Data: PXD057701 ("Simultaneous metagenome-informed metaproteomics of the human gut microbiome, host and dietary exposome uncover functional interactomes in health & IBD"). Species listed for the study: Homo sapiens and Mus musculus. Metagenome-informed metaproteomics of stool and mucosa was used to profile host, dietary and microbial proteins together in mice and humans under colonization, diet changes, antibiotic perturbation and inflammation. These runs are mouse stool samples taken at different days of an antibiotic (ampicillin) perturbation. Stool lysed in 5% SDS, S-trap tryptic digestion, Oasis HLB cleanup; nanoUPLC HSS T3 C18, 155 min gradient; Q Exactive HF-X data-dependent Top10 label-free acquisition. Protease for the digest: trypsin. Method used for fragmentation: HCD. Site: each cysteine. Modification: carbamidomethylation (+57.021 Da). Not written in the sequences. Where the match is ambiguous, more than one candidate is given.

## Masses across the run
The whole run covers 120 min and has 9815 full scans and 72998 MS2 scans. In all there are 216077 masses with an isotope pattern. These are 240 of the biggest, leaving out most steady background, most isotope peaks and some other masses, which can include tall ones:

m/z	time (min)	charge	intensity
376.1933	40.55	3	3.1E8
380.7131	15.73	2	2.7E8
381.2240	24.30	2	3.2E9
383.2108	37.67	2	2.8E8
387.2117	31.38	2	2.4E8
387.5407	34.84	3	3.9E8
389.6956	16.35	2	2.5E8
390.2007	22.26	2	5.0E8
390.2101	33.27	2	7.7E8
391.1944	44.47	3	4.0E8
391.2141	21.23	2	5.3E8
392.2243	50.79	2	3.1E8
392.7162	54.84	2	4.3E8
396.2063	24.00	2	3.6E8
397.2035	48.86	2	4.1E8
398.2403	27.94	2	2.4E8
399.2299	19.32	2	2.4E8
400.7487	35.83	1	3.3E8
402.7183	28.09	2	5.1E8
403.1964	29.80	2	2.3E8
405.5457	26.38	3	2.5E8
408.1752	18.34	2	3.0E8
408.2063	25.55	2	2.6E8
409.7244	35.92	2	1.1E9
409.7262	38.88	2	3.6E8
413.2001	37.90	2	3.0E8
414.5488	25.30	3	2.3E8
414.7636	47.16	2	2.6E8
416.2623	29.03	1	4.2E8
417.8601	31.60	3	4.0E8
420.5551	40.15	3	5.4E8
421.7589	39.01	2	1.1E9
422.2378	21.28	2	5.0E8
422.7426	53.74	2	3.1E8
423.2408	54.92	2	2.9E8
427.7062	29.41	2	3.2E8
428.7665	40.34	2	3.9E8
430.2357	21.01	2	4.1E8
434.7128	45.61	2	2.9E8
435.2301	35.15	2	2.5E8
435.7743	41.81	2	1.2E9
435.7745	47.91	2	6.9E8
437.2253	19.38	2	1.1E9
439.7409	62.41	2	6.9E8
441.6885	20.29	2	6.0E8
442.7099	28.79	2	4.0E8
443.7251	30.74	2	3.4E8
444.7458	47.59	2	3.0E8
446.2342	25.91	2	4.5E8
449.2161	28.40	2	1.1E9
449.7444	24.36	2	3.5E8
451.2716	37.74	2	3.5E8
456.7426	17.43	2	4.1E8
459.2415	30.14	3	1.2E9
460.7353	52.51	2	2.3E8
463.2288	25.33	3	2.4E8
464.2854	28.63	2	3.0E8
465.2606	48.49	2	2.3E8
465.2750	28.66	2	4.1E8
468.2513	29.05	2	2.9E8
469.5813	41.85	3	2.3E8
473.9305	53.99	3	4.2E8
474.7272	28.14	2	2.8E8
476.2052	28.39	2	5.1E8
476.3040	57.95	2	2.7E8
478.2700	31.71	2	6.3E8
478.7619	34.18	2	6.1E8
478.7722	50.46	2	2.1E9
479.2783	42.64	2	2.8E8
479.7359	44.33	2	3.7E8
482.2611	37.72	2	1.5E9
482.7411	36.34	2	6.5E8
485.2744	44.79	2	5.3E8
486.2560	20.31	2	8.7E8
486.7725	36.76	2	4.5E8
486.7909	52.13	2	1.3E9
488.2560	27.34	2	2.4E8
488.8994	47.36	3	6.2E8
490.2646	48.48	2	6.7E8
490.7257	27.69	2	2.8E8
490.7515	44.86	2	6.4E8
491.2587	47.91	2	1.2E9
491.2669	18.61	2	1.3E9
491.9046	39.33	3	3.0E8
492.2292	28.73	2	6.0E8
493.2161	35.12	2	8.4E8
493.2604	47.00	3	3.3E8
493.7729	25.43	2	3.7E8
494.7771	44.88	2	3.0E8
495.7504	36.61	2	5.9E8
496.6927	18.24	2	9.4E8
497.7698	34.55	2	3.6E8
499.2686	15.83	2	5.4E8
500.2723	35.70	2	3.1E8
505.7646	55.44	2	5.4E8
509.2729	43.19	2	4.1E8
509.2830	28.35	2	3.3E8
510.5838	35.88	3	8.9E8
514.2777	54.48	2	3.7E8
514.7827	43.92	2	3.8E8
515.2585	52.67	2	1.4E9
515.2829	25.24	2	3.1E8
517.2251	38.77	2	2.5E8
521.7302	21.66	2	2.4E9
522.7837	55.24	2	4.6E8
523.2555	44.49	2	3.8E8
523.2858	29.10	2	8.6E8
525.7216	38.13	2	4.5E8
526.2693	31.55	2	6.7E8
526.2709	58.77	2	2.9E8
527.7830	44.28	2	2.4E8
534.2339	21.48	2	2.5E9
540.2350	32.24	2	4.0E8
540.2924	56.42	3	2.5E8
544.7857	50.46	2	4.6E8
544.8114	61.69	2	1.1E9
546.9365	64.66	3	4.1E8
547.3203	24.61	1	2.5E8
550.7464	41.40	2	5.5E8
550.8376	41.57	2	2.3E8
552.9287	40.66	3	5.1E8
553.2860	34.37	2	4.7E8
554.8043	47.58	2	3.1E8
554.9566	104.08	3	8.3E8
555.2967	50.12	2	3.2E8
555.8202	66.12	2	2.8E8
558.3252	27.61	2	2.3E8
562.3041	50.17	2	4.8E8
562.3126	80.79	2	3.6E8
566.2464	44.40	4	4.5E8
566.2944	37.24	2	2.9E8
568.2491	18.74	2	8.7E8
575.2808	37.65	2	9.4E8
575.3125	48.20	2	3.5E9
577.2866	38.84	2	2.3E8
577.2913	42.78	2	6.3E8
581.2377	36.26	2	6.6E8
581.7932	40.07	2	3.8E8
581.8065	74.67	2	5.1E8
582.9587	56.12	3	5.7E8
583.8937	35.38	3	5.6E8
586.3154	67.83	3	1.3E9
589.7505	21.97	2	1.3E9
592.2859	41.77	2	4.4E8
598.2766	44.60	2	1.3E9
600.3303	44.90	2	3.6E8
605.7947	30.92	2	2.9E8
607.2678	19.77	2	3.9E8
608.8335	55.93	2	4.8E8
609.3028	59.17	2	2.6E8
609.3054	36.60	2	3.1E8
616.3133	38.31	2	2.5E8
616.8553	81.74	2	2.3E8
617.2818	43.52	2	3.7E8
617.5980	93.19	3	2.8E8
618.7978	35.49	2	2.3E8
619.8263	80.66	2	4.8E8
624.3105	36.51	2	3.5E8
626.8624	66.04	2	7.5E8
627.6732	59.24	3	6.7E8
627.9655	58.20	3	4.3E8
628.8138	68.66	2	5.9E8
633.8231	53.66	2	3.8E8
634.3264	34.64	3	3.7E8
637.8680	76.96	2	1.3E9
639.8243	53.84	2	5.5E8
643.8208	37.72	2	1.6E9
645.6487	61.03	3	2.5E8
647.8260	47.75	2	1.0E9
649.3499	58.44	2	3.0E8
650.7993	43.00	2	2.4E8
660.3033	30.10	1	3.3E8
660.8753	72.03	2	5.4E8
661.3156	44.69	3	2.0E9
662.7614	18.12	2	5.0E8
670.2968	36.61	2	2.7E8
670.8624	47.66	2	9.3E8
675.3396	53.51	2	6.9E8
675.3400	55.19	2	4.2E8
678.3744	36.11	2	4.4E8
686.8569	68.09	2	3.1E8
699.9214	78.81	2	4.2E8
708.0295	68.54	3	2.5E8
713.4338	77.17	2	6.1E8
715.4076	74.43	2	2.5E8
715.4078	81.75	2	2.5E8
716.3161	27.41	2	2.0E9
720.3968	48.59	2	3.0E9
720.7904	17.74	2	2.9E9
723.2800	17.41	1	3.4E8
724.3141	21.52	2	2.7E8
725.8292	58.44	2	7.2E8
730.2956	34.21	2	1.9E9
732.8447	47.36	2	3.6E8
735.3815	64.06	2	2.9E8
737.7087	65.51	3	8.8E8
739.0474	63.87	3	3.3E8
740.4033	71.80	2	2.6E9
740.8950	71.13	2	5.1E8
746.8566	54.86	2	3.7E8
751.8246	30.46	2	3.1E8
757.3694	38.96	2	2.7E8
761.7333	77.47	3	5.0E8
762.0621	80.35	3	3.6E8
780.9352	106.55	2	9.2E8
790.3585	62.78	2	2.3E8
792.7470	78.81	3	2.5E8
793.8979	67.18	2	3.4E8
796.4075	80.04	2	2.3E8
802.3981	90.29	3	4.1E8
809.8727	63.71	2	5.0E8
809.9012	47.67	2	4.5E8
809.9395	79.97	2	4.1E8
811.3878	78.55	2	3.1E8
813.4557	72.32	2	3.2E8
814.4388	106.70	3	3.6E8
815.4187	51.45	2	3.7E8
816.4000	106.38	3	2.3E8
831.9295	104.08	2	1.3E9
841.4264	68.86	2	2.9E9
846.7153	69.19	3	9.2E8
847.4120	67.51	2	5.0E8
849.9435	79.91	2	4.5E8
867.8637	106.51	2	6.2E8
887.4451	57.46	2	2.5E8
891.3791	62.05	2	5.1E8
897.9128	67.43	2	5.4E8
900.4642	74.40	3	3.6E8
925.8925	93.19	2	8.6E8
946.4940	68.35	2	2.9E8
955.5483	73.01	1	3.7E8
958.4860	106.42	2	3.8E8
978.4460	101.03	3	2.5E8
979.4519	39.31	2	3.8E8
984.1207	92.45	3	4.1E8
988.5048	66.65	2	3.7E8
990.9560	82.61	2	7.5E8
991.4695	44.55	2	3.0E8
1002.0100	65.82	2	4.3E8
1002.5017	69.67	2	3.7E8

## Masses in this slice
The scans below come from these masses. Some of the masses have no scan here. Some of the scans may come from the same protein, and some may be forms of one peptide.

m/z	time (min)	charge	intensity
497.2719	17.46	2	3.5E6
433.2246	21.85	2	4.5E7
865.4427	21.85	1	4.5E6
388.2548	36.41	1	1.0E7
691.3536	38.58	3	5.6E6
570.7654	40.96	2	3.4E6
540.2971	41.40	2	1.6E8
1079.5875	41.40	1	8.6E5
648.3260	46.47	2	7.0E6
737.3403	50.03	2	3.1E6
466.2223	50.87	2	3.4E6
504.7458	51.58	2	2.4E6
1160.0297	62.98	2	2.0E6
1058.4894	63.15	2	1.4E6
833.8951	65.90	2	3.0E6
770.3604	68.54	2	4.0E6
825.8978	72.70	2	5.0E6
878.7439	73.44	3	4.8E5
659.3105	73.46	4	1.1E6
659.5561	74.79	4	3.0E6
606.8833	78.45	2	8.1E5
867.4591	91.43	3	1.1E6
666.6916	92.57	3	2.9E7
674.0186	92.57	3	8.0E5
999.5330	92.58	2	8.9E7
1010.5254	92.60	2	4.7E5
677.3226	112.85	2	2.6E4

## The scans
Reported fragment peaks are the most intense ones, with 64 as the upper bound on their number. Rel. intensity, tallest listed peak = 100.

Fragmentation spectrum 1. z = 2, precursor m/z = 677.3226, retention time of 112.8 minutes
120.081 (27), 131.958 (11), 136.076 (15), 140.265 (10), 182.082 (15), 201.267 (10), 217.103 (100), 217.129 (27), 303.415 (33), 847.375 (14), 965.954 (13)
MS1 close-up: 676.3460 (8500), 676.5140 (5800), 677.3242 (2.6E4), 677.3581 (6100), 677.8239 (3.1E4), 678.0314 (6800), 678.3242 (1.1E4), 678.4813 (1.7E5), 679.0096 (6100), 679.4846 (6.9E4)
Top hit: TPVGCNAFAFNR
P(correct): 35%
Competing matches: something unlisted, probability 65%
From: Putative Polycomb group protein ASXL3 (Asxl3, Q8C4A5, Mus musculus), if the peptide is right
Annotation: 847.38 -> b8, 120.08 -> imm(F)

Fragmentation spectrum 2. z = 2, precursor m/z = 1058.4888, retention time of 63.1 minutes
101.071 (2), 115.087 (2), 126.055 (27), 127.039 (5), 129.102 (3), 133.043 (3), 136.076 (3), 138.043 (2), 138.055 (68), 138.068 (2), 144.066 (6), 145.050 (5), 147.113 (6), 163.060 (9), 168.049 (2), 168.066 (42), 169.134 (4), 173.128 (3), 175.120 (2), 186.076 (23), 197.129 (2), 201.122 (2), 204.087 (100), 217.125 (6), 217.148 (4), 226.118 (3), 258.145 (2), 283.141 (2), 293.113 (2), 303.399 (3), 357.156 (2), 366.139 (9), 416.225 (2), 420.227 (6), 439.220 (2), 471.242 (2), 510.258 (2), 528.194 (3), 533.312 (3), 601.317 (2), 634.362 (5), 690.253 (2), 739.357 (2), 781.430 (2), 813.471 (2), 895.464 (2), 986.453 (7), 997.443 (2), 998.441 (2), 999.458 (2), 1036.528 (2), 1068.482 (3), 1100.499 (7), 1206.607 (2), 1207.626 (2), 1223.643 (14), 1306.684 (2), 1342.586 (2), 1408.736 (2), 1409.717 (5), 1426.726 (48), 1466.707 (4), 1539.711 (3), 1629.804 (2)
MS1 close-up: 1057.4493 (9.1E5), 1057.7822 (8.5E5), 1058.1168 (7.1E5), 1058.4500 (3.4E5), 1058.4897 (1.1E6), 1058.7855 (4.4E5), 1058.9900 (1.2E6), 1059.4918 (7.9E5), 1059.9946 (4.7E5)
Top hit: SLQN(+892.32)FTLCIK
P(correct): 90%
Competing matches: none
From: Pentraxin family member (Mptx2, D3YYJ7, Mus musculus)
Annotation: 147.11 -> y1, 420.23 -> y3, 533.31 -> y4, 634.36 -> y5, 781.43 -> y6, 895.46 -> y7, 201.12 -> b2, 129.10 -> y1-H2O, 173.13 -> a2, 138.06 -> oxonium HexNAc fragment, 144.07 -> oxonium HexNAc fragment, 168.07 -> oxonium HexNAc-2H2O, 186.08 -> oxonium HexNAc-H2O, 204.09 -> oxonium HexNAc, 366.14 -> oxonium HexHexNAc, 528.19 -> oxonium Hex2HexNAc, 1223.64 -> Y0, 1426.73 -> Y1, 1629.80 -> Y2, 101.07 -> imm(Q), 133.04 -> imm(C(cam))

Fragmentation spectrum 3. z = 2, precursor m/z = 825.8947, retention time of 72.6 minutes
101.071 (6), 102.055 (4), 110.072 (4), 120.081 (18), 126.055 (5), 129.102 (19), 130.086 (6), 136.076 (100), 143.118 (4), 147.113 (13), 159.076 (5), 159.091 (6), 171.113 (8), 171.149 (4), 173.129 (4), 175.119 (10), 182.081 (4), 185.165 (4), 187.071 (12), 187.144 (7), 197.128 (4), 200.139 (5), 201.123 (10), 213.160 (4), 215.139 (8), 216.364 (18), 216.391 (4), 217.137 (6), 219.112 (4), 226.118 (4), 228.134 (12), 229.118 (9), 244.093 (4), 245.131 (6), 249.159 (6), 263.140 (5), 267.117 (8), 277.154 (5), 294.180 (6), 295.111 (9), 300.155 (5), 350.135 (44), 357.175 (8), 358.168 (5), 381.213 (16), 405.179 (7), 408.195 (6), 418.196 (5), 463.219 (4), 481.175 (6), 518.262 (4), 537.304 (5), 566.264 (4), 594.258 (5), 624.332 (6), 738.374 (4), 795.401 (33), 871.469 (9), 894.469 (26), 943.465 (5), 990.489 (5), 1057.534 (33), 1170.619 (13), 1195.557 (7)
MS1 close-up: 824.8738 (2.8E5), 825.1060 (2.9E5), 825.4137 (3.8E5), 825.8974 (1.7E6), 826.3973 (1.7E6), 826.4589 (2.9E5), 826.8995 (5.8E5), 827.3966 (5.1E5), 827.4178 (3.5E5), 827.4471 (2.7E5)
Top hit: GEYMLYVGNSGVSFK
P(correct): 99%
Competing matches: none
From: Pentraxin family member (Mptx2, D3YYJ7, Mus musculus)
Annotation: 147.11 -> y1, 294.18 -> y2, 381.21 -> y3, 537.30 -> y5, 624.33 -> y6, 738.37 -> y7, 795.40 -> y8, 894.47 -> y9, 1057.53 -> y10, 1170.62 -> y11, 187.07 -> b2, 350.14 -> b3, 481.18 -> b4, 594.26 -> b5, 129.10 -> y1-H2O, 130.09 -> y1-NH3, 277.15 -> y2-NH3, 159.08 -> a2, 566.26 -> a5, 217.14 -> int. ML-CO, 245.13 -> int. ML, 263.14 -> int. YV, 267.12 -> int. YM-CO, 295.11 -> int. YM, 408.20 -> int. YML, 102.06 -> imm(E), 120.08 -> imm(F), 136.08 -> imm(Y)

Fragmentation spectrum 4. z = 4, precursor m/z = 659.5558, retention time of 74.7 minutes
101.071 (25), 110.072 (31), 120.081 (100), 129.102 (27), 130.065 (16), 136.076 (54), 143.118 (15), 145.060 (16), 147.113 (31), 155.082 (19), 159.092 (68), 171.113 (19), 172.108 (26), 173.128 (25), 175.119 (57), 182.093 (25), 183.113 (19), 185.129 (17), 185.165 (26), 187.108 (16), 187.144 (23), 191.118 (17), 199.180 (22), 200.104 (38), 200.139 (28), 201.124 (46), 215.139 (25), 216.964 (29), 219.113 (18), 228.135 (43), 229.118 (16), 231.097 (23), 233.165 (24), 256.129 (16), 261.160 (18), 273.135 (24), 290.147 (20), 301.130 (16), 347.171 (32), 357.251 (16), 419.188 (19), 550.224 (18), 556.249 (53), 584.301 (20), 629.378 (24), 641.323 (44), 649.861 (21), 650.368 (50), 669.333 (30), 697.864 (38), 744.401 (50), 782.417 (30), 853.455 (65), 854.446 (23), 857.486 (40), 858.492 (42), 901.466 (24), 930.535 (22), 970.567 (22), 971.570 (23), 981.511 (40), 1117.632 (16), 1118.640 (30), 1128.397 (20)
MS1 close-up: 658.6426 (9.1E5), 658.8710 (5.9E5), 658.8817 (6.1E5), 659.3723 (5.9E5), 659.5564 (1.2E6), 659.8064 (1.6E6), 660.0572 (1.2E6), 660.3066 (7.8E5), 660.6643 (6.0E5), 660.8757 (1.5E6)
Top hit: EVHDSCNN(+0.98)GNIINWQALIHEDR
P(correct): 70%
Competing matches: EVHDSCNNGN(+0.98)IINWQALIHEDR, probability 15%; EVHDSCN(+0.98)NGNIINWQALIHEDR, probability 10%
Too few site-determining ions to place the modification firmly.
From: Pentraxin family member (Mptx2, D3YYJ7, Mus musculus)
Annotation (first sequence): 175.12 -> y1, 290.15 -> y2, 419.19 -> y3, 556.25 -> y4, 669.33 -> y5, 782.42 -> y6, 853.46 -> y7, 981.51 -> y8, 584.30 -> y9^2, 641.32 -> y10^2, 697.86 -> y11^2, 229.12 -> b2, 1128.40 -> b10, 550.22 -> b5-H2O, 201.12 -> a2, 101.07 -> imm(Q), 110.07 -> imm(H), 159.09 -> imm(W)

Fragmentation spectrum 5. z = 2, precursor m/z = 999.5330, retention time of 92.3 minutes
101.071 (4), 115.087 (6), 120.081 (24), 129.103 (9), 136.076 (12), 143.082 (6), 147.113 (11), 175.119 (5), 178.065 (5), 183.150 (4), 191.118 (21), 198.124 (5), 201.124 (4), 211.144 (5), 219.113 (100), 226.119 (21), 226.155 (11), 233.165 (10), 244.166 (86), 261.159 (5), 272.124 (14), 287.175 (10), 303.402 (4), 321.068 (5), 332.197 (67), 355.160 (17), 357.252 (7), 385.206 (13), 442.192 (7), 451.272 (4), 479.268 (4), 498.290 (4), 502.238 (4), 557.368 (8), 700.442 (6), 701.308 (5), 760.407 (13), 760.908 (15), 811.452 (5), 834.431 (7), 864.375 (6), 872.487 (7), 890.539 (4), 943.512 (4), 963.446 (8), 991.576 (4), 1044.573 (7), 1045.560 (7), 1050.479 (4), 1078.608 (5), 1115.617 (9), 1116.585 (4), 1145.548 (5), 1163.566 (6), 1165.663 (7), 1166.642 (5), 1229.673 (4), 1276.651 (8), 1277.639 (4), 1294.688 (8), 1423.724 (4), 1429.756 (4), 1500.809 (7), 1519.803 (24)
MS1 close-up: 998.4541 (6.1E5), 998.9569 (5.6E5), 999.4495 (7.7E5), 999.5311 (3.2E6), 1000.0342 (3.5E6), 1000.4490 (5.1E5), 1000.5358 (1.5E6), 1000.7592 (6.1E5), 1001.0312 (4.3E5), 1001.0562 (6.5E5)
Top hit: AFIFPQESSTAYVSLIPK
P(correct): 99%
Competing matches: none
From: Pentraxin family member (Mptx2, D3YYJ7, Mus musculus)
Annotation: 147.11 -> y1, 244.17 -> y2, 357.25 -> y3, 557.37 -> y5, 890.54 -> y8, 991.58 -> y9, 1078.61 -> y10, 1165.66 -> y11, 1294.69 -> y12, 1519.80 -> y14, 760.41 -> y14^2, 219.11 -> b2, 332.20 -> b3, 479.27 -> b4, 129.10 -> y1-H2O, 226.16 -> y2-H2O, 191.12 -> a2, 451.27 -> a4, 183.15 -> int. IP-CO, 198.12 -> int. PQ-CO, 201.12 -> int. SL, 211.14 -> int. IP, 226.12 -> int. PQ, 233.17 -> int. FI-CO, 261.16 -> int. FI, 355.16 -> int. PQE, 442.19 -> int. PQES, 101.07 -> imm(Q), 120.08 -> imm(F), 136.08 -> imm(Y), 760.91 -> y14^2 13C
Further peaks fit a co-eluting peptide: AAELIANSLATAGDGLIELR, 2+, precursor 999.55. Ions: 143.08 -> b2, 175.12 -> y1, 272.12 -> b3, 385.21 -> b4, 498.29 -> b5, 872.49 -> y8, 1044.57 -> y10, 1500.81 -> y15

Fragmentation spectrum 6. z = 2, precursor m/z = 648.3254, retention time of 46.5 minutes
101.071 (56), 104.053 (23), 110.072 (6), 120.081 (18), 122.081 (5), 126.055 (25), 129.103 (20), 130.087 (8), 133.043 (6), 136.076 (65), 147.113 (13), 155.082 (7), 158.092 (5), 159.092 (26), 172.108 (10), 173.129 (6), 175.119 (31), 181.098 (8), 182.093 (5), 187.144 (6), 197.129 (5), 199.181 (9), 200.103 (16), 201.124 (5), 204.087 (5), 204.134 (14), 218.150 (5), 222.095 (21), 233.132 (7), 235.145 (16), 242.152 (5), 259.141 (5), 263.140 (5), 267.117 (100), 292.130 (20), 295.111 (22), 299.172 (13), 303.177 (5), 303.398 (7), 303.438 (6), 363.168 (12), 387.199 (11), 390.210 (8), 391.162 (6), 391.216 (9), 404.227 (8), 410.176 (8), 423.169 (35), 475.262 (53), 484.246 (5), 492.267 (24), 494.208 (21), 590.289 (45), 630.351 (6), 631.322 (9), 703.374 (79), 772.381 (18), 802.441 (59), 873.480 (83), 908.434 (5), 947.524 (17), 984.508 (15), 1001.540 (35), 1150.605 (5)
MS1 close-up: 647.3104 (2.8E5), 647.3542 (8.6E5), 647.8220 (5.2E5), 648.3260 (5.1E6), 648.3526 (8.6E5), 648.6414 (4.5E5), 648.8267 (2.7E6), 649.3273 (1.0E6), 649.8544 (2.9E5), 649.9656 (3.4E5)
Top hit: MYQAVLDATQR
P(correct): 99%
Competing matches: none
From: Unconventional myosin-Ia (Myo1a, O88329, Mus musculus)
Annotation: 175.12 -> y1, 303.18 -> y2, 404.23 -> y3, 475.26 -> y4, 590.29 -> y5, 703.37 -> y6, 802.44 -> y7, 873.48 -> y8, 1001.54 -> y9, 295.11 -> b2, 423.17 -> b3, 494.21 -> b4, 158.09 -> y1-NH3, 387.20 -> y3-NH3, 984.51 -> y9-NH3, 492.27 -> y9-H2O^2, 267.12 -> a2, 172.11 -> int. QA-CO, 200.10 -> int. QA, 292.13 -> int. YQ, 299.17 -> int. QAV, 363.17 -> int. YQA, 101.07 -> imm(Q), 104.05 -> imm(M), 136.08 -> imm(Y)

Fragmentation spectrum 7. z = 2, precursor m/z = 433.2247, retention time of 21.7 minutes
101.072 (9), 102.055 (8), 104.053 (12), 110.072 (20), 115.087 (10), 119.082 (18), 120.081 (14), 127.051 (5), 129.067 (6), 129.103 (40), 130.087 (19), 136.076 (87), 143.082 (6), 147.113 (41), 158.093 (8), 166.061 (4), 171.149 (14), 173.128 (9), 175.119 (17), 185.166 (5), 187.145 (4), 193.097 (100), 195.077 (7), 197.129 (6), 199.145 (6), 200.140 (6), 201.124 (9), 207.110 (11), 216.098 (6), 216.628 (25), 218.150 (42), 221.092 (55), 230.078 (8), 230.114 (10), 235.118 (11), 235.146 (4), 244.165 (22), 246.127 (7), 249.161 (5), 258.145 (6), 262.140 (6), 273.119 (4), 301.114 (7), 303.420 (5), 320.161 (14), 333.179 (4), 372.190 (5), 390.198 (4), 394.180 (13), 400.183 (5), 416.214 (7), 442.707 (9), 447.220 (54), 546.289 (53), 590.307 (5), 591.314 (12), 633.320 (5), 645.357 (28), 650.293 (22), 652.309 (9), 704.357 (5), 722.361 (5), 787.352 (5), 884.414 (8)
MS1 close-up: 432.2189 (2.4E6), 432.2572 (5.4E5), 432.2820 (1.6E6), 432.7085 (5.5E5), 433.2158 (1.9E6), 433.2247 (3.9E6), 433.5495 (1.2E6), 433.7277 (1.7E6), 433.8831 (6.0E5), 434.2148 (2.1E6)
Top hit: GYVVGGDAK
P(correct): 99%
Competing matches: none
From: Pentraxin family member (Mptx2, D3YYJ7, Mus musculus)
Annotation: 147.11 -> y1, 218.15 -> y2, 333.18 -> y3, 390.20 -> y4, 447.22 -> y5, 546.29 -> y6, 645.36 -> y7, 221.09 -> b2, 320.16 -> b3, 129.10 -> y1-H2O, 130.09 -> y1-NH3, 200.14 -> y2-H2O, 201.12 -> y2-NH3, 372.19 -> y4-H2O, 193.10 -> a2, 171.15 -> int. VV-CO, 199.15 -> int. VV, 230.08 -> int. GGD, 301.11 -> int. GGDA, 136.08 -> imm(Y)

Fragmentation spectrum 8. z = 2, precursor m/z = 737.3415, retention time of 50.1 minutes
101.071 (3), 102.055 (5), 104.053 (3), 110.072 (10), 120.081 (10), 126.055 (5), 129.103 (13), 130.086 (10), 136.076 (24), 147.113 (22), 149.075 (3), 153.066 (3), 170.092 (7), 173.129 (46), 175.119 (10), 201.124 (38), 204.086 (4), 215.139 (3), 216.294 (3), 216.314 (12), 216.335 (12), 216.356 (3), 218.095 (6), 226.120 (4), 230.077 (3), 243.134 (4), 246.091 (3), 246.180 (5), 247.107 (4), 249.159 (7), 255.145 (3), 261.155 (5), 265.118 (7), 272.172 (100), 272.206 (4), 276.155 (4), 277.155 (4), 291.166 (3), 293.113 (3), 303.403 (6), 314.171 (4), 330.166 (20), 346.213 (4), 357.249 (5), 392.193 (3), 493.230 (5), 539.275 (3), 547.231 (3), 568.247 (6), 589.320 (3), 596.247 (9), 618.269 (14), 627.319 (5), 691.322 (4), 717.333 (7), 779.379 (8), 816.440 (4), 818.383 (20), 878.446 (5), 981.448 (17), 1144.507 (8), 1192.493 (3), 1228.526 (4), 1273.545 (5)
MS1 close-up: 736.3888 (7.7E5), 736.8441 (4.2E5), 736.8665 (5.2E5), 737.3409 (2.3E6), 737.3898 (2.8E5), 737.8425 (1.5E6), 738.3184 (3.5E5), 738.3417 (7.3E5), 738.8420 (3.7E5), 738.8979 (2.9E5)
Top hit: SLEYYTVACDPR
P(correct): 99%
Competing matches: none
From: Eosinophil cationic protein 1 (Ear1, P97426, Mus musculus)
Annotation: 175.12 -> y1, 272.17 -> y2, 547.23 -> y4, 618.27 -> y5, 717.33 -> y6, 818.38 -> y7, 981.45 -> y8, 1144.51 -> y9, 1273.55 -> y10, 201.12 -> b2, 330.17 -> b3, 493.23 -> b4, 255.15 -> y2-NH3, 173.13 -> a2, 215.14 -> int. LE-CO, 243.13 -> int. LE, 247.11 -> int. YT-H2O, 265.12 -> int. YT, 293.11 -> int. EY, 102.06 -> imm(E), 136.08 -> imm(Y)

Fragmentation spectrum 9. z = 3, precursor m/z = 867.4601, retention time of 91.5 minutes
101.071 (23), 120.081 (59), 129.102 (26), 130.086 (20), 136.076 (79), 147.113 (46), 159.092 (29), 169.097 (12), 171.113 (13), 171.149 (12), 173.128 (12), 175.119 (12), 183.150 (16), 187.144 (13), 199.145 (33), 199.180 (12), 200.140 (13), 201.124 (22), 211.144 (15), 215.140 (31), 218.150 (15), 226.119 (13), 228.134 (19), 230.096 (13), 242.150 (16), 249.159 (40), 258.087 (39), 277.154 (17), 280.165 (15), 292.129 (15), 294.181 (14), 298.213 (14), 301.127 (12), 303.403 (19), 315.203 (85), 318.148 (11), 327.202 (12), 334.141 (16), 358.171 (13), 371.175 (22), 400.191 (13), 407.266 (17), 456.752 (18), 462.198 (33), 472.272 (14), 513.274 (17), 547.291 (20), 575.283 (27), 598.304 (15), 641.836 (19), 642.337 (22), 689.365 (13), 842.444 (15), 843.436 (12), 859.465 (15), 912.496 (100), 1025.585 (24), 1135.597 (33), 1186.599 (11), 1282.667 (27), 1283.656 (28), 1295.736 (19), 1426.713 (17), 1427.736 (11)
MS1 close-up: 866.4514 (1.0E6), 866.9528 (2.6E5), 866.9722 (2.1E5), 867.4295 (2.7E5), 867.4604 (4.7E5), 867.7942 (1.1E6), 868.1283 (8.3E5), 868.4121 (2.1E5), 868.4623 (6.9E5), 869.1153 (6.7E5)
Top hit: LYQGNLAVTTLGSPCLPWNSLPAK
P(correct): 90%
Competing matches: none
From: Prothrombin (F2, P19221, Mus musculus)
Annotation: 147.11 -> y1, 218.15 -> y2, 315.20 -> y3, 912.50 -> y8, 456.75 -> y8^2, 1025.59 -> y9, 1282.67 -> y11, 641.84 -> y11^2, 1426.71 -> y13, 277.15 -> b2, 689.37 -> b6, 859.47 -> b8, 129.10 -> y1-H2O, 130.09 -> y1-NH3, 200.14 -> y2-H2O, 201.12 -> y2-NH3, 842.44 -> b8-NH3, 249.16 -> a2, 169.10 -> int. PA, 171.11 -> int. AV, 183.15 -> int. LP-CO, 187.14 -> int. TL-CO, 211.14 -> int. LP, 215.14 -> int. TL, 228.13 -> int. NL, 292.13 -> int. YQ, 301.13 -> int. WN, 371.18 -> int. PCL, 598.30 -> int. PWNSL, 101.07 -> imm(Q), 136.08 -> imm(Y), 159.09 -> imm(W), 642.34 -> y11^2 13C

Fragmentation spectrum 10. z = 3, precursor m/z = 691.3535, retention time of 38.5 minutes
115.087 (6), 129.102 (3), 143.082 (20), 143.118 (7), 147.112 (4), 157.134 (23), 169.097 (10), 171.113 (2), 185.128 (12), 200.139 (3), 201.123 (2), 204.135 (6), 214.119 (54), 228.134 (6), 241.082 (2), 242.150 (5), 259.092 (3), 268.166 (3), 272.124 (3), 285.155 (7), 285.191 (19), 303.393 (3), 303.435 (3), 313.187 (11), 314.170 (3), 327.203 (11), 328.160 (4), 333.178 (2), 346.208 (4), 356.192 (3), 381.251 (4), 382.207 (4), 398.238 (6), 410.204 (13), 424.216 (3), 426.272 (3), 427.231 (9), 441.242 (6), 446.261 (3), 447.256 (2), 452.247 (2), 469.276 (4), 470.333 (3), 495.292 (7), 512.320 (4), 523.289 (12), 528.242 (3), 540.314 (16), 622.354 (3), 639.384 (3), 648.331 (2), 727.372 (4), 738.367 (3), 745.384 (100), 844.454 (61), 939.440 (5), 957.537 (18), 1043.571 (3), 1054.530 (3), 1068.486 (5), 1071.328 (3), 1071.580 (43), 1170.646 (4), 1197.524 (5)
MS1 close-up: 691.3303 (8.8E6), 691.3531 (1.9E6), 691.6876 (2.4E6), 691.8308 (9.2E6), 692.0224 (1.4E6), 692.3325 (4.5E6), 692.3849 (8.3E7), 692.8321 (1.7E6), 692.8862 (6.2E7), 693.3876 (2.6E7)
Top hit: no reliable match

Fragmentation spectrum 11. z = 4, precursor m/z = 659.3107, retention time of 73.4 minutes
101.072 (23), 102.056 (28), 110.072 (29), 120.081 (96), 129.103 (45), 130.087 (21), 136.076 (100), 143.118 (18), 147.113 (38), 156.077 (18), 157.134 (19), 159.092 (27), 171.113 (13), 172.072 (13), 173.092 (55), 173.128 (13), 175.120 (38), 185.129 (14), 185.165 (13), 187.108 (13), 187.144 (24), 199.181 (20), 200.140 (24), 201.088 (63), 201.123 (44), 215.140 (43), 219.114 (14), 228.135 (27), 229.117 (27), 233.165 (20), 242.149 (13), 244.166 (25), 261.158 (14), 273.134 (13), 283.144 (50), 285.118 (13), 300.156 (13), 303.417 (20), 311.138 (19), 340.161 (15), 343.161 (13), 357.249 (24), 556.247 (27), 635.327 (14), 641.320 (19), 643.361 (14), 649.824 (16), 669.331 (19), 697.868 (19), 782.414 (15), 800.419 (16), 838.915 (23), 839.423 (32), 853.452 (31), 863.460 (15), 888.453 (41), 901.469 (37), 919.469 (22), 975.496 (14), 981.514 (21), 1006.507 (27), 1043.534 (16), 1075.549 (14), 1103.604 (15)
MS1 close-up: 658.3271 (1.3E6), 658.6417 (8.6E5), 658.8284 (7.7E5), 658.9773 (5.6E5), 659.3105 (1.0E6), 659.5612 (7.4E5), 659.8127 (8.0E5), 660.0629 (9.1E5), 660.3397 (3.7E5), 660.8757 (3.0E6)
Top hit: EVHDSCNNGNIINWQALIHEDR
P(correct): 90%
Competing matches: none
From: Pentraxin family member (Mptx2, D3YYJ7, Mus musculus)
Annotation: 175.12 -> y1, 556.25 -> y4, 669.33 -> y5, 782.41 -> y6, 853.45 -> y7, 981.51 -> y8, 641.32 -> y10^2, 697.87 -> y11^2, 229.12 -> b2, 888.45 -> y15-NH3^2, 102.06 -> a1, 201.12 -> a2, 101.07 -> imm(Q), 110.07 -> imm(H), 159.09 -> imm(W)

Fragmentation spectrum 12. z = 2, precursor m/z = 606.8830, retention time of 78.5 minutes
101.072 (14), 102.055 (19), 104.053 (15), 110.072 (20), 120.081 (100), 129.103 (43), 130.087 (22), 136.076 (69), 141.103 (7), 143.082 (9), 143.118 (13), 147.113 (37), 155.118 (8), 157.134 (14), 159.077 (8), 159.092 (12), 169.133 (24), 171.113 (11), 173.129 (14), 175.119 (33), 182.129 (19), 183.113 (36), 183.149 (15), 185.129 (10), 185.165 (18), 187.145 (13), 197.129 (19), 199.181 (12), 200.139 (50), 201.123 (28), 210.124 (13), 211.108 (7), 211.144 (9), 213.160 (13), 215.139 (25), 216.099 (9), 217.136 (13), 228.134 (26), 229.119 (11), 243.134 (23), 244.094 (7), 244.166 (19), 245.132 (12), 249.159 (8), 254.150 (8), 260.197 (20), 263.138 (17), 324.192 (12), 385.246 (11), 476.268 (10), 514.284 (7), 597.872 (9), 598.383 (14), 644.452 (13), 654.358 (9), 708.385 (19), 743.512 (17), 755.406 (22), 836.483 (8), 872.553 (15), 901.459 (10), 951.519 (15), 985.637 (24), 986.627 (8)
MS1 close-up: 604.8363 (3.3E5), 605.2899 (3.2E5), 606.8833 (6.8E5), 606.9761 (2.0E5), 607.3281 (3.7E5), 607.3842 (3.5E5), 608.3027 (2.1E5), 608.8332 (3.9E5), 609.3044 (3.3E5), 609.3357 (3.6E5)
Top hit: QVLEVTALVLK
P(correct): 99%
Competing matches: none
From: Unconventional myosin-Ia (Myo1a, O88329, Mus musculus)
Annotation: 147.11 -> y1, 260.20 -> y2, 743.51 -> y7, 872.55 -> y8, 985.64 -> y9, 228.13 -> b2, 129.10 -> y1-H2O, 130.09 -> y1-NH3, 210.12 -> b2-H2O, 211.11 -> b2-NH3, 324.19 -> b3-NH3, 836.48 -> b8-H2O, 101.07 -> a1, 200.14 -> a2, 597.87 -> precursor-H2O^2, 385.25 -> int. VTAL, 102.06 -> imm(E)

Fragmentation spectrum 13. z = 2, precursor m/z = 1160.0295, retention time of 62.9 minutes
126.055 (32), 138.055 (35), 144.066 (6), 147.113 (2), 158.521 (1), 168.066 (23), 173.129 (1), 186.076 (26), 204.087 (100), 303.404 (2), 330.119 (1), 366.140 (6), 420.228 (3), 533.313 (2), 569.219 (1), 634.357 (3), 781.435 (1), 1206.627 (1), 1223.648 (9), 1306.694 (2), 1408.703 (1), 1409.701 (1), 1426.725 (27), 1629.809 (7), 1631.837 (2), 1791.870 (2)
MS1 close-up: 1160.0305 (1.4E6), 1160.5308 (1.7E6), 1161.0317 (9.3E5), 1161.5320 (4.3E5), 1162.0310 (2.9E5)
Top hit: SLQN(+1095.40)FTLCIK
P(correct): 90%
Competing matches: none
From: Pentraxin family member (Mptx2, D3YYJ7, Mus musculus)
Annotation: 147.11 -> y1, 420.23 -> y3, 533.31 -> y4, 634.36 -> y5, 781.44 -> y6, 173.13 -> a2, 138.06 -> oxonium HexNAc fragment, 144.07 -> oxonium HexNAc fragment, 168.07 -> oxonium HexNAc-2H2O, 186.08 -> oxonium HexNAc-H2O, 204.09 -> oxonium HexNAc, 366.14 -> oxonium HexHexNAc, 1223.65 -> Y0, 1426.73 -> Y1, 1629.81 -> Y2, 1791.87 -> Y3

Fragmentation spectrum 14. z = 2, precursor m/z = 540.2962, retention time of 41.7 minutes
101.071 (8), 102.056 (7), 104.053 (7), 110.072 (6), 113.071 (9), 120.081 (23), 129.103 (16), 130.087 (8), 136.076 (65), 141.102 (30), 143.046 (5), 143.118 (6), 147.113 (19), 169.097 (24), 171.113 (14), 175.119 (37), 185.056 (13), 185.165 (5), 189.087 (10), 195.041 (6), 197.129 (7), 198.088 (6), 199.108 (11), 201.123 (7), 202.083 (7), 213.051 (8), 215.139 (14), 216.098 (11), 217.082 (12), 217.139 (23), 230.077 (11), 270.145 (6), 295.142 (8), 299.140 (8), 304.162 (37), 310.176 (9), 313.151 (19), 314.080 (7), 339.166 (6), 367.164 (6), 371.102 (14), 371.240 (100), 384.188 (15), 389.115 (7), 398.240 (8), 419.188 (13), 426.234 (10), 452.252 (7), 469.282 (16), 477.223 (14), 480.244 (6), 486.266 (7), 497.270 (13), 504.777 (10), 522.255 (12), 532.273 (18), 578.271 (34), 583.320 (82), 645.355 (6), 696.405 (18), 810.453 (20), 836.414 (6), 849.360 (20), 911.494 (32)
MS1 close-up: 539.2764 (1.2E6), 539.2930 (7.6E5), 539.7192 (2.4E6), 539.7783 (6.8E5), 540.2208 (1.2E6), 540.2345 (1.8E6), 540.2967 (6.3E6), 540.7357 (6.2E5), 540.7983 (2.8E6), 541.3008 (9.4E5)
Top hit: APTNLPDPVR
P(correct): 99%
Competing matches: none
From: Pentraxin family member (Mptx2, D3YYJ7, Mus musculus)
Annotation: 175.12 -> y1, 371.24 -> y3, 486.27 -> y4, 583.32 -> y5, 696.41 -> y6, 810.45 -> y7, 911.49 -> y8, 504.78 -> y9^2, 169.10 -> b2, 270.15 -> b3, 384.19 -> b4, 497.27 -> b5, 367.16 -> b4-NH3, 480.24 -> b5-NH3, 141.10 -> a2, 295.14 -> int. PTN-H2O, 313.15 -> int. PTN, 426.23 -> int. PTNL

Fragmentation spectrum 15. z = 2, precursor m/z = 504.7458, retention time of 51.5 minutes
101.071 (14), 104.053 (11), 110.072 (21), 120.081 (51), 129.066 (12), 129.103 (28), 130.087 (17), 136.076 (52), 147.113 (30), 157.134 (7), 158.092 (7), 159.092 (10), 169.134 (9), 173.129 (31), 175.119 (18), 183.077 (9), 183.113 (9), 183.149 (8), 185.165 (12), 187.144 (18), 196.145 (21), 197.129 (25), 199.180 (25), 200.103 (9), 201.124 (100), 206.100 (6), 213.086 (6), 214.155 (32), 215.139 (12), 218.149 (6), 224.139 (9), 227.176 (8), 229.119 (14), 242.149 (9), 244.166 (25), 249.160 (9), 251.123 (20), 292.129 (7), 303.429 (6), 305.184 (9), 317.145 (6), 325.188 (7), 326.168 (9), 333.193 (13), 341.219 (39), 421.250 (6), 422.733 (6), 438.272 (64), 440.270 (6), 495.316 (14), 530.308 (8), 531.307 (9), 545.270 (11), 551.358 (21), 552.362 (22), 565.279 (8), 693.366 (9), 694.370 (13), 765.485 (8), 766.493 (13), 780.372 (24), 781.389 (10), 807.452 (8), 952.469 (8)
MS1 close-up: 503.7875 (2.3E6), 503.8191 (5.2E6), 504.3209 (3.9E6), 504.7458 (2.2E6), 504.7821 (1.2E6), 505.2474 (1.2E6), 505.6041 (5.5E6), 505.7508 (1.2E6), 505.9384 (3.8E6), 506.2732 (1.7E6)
Top hit: DLSQTMWK
P(correct): 95%
Competing matches: none
From: Unconventional myosin-Ia (Myo1a, O88329, Mus musculus)
Annotation: 147.11 -> y1, 333.19 -> y2, 565.28 -> y4, 780.37 -> y6, 229.12 -> b2, 129.10 -> y1-H2O, 130.09 -> y1-NH3, 201.12 -> a2, 317.15 -> int. SQT, 101.07 -> imm(Q), 104.05 -> imm(M), 159.09 -> imm(W)

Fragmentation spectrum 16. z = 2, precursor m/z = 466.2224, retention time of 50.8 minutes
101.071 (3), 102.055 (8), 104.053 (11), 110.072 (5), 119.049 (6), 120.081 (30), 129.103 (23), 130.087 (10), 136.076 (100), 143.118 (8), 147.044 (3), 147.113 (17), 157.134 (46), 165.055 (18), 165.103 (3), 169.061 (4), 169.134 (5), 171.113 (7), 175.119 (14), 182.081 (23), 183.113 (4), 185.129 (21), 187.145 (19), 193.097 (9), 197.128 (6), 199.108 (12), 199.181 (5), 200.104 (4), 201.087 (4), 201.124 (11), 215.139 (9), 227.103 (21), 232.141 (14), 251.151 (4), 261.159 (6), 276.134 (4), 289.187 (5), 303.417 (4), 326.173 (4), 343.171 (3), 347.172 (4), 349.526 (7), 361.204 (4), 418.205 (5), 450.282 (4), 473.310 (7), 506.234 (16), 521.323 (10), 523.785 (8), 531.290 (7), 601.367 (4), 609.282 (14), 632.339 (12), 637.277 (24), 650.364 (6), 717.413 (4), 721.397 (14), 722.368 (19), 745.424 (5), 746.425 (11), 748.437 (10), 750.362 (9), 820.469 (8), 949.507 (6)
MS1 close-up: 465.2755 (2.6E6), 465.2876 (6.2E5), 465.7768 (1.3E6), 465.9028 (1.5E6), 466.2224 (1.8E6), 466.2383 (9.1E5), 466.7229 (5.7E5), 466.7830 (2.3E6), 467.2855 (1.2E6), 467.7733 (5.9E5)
Top hit: RGEYMLY
P(correct): 35%
Competing matches: something unlisted, probability 65%
From: Pentraxin family member (Mptx2, D3YYJ7, Mus musculus), if the peptide is right
Annotation: 182.08 -> y1, 343.17 -> b3, 506.23 -> b4, 637.28 -> b5, 750.36 -> b6, 609.28 -> a5, 722.37 -> a6, 102.06 -> imm(E), 104.05 -> imm(M), 136.08 -> imm(Y)

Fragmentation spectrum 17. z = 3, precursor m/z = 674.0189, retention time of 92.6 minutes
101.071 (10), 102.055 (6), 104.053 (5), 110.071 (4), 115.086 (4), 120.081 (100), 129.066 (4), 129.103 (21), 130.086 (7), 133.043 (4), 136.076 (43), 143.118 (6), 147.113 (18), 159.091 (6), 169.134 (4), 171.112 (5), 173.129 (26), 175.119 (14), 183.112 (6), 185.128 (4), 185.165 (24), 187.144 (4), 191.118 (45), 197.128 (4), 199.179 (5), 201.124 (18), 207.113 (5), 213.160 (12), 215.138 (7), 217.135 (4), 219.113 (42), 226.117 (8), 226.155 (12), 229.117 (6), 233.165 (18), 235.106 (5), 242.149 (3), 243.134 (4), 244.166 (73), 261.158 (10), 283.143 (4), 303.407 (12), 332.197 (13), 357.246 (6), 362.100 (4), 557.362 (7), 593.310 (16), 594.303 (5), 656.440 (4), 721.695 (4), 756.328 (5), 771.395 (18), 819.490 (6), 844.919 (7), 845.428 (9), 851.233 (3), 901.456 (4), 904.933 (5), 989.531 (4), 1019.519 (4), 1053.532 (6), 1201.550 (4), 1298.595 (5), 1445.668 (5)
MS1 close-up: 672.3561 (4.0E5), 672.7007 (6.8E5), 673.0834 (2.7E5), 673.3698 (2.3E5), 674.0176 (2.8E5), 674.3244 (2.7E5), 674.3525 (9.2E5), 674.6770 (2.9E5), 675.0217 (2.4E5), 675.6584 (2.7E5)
Against scan 5, this peptide measures about 21.98 Da heavier. Recurring here: that scan's b2, b3, y1, y2, y3 and y5. Shifted by that mass, divided by the ion's charge: scan 5's y14^2 to 771.40.
Top hit: AFIFPQESSTAYVSLIPK, carrying a sodium ion in place of a proton (+21.982 Da) at an undetermined site
P(correct): 90%
Competing matches: none
From: Pentraxin family member (Mptx2, D3YYJ7, Mus musculus)
Annotation: 147.11 -> y1, 244.17 -> y2, 357.25 -> y3, 557.36 -> y5, 656.44 -> y6, 819.49 -> y7, 771.40 -> y14^2, 844.92 -> y15^2, 901.46 -> y16^2, 219.11 -> b2, 332.20 -> b3, 1201.55 -> b11, 129.10 -> y1-H2O, 130.09 -> y1-NH3, 226.16 -> y2-H2O, 1445.67 -> b13-H2O, 191.12 -> a2, 173.13 -> int. SL-CO, 183.11 -> int. SL-H2O, 201.12 -> int. SL, 207.11 -> int. AY-CO, 226.12 -> int. PQ, 233.17 -> int. FI-CO, 235.11 -> int. AY, 261.16 -> int. FI, 101.07 -> imm(Q), 120.08 -> imm(F), 136.08 -> imm(Y), 845.43 -> y15^2 13C

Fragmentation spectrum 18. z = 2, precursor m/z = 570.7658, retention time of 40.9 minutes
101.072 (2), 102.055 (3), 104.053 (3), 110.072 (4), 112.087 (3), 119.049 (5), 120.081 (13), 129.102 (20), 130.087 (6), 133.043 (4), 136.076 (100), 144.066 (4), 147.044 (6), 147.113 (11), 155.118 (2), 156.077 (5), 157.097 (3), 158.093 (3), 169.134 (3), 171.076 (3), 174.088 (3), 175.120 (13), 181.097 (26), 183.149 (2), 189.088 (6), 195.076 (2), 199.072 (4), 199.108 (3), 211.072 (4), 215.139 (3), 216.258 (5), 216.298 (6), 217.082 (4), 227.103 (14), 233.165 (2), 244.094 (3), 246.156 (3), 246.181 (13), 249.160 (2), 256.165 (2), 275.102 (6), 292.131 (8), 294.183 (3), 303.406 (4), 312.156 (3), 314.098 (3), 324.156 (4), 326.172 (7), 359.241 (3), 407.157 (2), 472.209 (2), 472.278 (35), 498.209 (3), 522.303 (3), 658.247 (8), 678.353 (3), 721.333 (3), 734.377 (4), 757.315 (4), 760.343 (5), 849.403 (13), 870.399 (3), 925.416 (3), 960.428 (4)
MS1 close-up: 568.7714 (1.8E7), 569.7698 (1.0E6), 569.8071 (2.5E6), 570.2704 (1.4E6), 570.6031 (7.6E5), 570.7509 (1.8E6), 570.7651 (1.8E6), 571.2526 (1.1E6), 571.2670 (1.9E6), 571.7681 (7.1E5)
Top hit: YQDFDPEVK
P(correct): 99%
Competing matches: none
From: Prothrombin (F2, P19221, Mus musculus)
Annotation: 147.11 -> y1, 246.18 -> y2, 472.28 -> y4, 734.38 -> y6, 849.40 -> y7, 292.13 -> b2, 407.16 -> b3, 129.10 -> y1-H2O, 130.09 -> y1-NH3, 960.43 -> y8-NH3, 275.10 -> b2-NH3, 199.11 -> int. PE-CO, 227.10 -> int. PE, 244.09 -> int. QD, 326.17 -> int. PEV, 101.07 -> imm(Q), 102.06 -> imm(E), 120.08 -> imm(F), 136.08 -> imm(Y)

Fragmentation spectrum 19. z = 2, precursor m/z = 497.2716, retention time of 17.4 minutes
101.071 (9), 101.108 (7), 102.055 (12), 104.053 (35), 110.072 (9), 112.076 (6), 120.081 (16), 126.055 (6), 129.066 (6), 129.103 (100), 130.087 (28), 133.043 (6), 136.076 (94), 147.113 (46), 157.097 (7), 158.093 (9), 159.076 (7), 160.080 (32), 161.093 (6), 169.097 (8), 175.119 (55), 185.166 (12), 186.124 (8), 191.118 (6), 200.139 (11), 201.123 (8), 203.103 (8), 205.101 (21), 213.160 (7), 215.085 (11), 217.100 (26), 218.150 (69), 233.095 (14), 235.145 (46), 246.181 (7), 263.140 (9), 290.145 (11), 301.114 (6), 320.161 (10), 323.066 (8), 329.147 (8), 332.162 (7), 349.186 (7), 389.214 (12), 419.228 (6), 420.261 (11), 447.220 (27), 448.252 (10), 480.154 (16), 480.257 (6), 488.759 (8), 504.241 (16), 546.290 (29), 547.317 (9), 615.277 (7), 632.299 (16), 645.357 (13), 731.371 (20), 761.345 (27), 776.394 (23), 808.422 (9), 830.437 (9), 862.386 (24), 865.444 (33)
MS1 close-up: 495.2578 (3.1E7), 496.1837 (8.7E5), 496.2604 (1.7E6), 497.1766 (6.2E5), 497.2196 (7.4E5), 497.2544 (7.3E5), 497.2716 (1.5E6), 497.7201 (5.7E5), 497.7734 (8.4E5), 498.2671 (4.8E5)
Compared with scan 7, the neutral mass is about 128.09 Da heavier. Shared peaks include that scan's y1, y2, y5, y6 and y7. Shifted by that mass: that scan's b2 to 349.19 (b3 here), b3 to 448.25 (b4 here).
Top hit: KGYVVGGDAK
P(correct): 99%
Competing matches: none
From: Pentraxin family member (Mptx2, D3YYJ7, Mus musculus)
Annotation: 147.11 -> y1, 218.15 -> y2, 447.22 -> y5, 546.29 -> y6, 645.36 -> y7, 808.42 -> y8, 865.44 -> y9, 186.12 -> b2, 349.19 -> b3, 448.25 -> b4, 776.39 -> b8, 129.10 -> y1-H2O, 130.09 -> y1-NH3, 200.14 -> y2-H2O, 201.12 -> y2-NH3, 169.10 -> b2-NH3, 332.16 -> b3-NH3, 101.11 -> a1, 420.26 -> a4, 488.76 -> precursor-NH3^2, 301.11 -> int. GGDA, 320.16 -> int. GYV, 329.15 -> int. VGGD, 419.23 -> int. GYVV, 136.08 -> imm(Y)

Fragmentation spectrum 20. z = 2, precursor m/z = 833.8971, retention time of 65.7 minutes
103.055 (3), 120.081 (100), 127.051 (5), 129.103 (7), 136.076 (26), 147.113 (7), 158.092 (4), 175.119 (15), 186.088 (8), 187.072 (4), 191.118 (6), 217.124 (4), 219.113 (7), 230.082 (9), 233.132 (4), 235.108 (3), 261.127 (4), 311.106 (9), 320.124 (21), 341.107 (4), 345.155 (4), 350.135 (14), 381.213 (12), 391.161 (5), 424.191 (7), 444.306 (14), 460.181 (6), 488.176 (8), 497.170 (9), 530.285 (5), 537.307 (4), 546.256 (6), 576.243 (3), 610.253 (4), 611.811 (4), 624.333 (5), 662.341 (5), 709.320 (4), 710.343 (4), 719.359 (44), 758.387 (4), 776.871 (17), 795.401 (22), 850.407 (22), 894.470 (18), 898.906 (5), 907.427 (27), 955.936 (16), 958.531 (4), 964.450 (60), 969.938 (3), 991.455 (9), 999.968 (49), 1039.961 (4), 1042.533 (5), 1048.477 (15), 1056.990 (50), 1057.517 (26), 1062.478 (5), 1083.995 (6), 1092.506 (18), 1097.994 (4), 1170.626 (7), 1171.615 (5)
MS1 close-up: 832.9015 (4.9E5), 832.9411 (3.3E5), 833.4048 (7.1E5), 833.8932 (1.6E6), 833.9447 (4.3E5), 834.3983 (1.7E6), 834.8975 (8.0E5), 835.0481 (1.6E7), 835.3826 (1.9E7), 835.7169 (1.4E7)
Relative to scan 3, the neutral mass is about 16.00 Da heavier. The peaks in common include scan 3's b3, y1, y3, y5, y6, y8, y9 and y11. Shifted by that mass: that scan's b4 to 497.17, b5 to 610.25.
Top hit: GEYM(+15.99)LYVGNSGVSFK
P(correct): 99%
Competing matches: none
From: Pentraxin family member (Mptx2, D3YYJ7, Mus musculus)
Annotation: 147.11 -> y1, 381.21 -> y3, 537.31 -> y5, 624.33 -> y6, 795.40 -> y8, 894.47 -> y9, 1170.63 -> y11, 187.07 -> b2, 350.14 -> b3, 497.17 -> b4, 610.25 -> b5, 129.10 -> y1-H2O, 546.26 -> b5-CH4SO, 709.32 -> b6-CH4SO, 424.19 -> int. YM(+15.99)L, 120.08 -> imm(F), 136.08 -> imm(Y)

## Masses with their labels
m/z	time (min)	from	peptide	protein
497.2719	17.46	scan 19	KGYVVGGDAK	Mptx2
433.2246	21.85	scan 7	GYVVGGDAK	Mptx2
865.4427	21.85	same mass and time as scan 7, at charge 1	GYVVGGDAK	Mptx2
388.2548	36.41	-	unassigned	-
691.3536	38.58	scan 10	unassigned	-
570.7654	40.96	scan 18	YQDFDPEVK	F2
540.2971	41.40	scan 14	APTNLPDPVR	Mptx2
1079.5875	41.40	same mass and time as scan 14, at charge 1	APTNLPDPVR	Mptx2
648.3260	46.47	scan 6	MYQAVLDATQR	Myo1a
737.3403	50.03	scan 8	SLEYYTVACDPR	Ear1
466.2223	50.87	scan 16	RGEYMLY (only a guess)	Mptx2, if the peptide is right
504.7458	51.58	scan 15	DLSQTMWK	Myo1a
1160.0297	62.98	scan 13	SLQN(+1095.40)FTLCIK	Mptx2
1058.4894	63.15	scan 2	SLQN(+892.32)FTLCIK	Mptx2
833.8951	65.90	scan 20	GEYM(+15.99)LYVGNSGVSFK	Mptx2
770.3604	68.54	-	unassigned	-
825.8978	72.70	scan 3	GEYMLYVGNSGVSFK	Mptx2
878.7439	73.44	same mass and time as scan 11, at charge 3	EVHDSCNNGNIINWQALIHEDR	Mptx2
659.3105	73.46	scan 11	EVHDSCNNGNIINWQALIHEDR	Mptx2
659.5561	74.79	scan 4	EVHDSCNN(+0.98)GNIINWQALIHEDR (site uncertain)	Mptx2
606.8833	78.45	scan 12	QVLEVTALVLK	Myo1a
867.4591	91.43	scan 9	LYQGNLAVTTLGSPCLPWNSLPAK	F2
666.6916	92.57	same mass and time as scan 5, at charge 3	AFIFPQESSTAYVSLIPK	Mptx2
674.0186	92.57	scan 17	AFIFPQESSTAYVSLIPK with a sodium ion in place of a proton (+21.982 Da) (unlocalised)	Mptx2
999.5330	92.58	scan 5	AFIFPQESSTAYVSLIPK	Mptx2
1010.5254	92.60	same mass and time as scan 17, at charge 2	AFIFPQESSTAYVSLIPK + a sodium ion in place of a proton (+21.982 Da) (site open)	Mptx2
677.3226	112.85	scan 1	TPVGCNAFAFNR (only a guess)	Asxl3, if the peptide is right

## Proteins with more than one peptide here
- Scans 2, 3, 4, 5, 7, 11, 13, 14, 17, 19 and 20: 7 peptides of Pentraxin family member (Mptx2, D3YYJ7, Mus musculus). These scans cover residues 27-44, 48-57, 88-112, 140-149 and 187-208 of its 219 residues. Scan 16 may belong here too.
- Scans 6, 12 and 15: 3 peptides of Unconventional myosin-Ia (Myo1a, O88329, Mus musculus). These scans cover residues 263-273, 530-537 and 983-993 of its 1043 residues.
- Scans 9 and 18: 2 peptides of Prothrombin (F2, P19221, Mus musculus). These scans cover residues 222-245 and 250-258 of its 618 residues.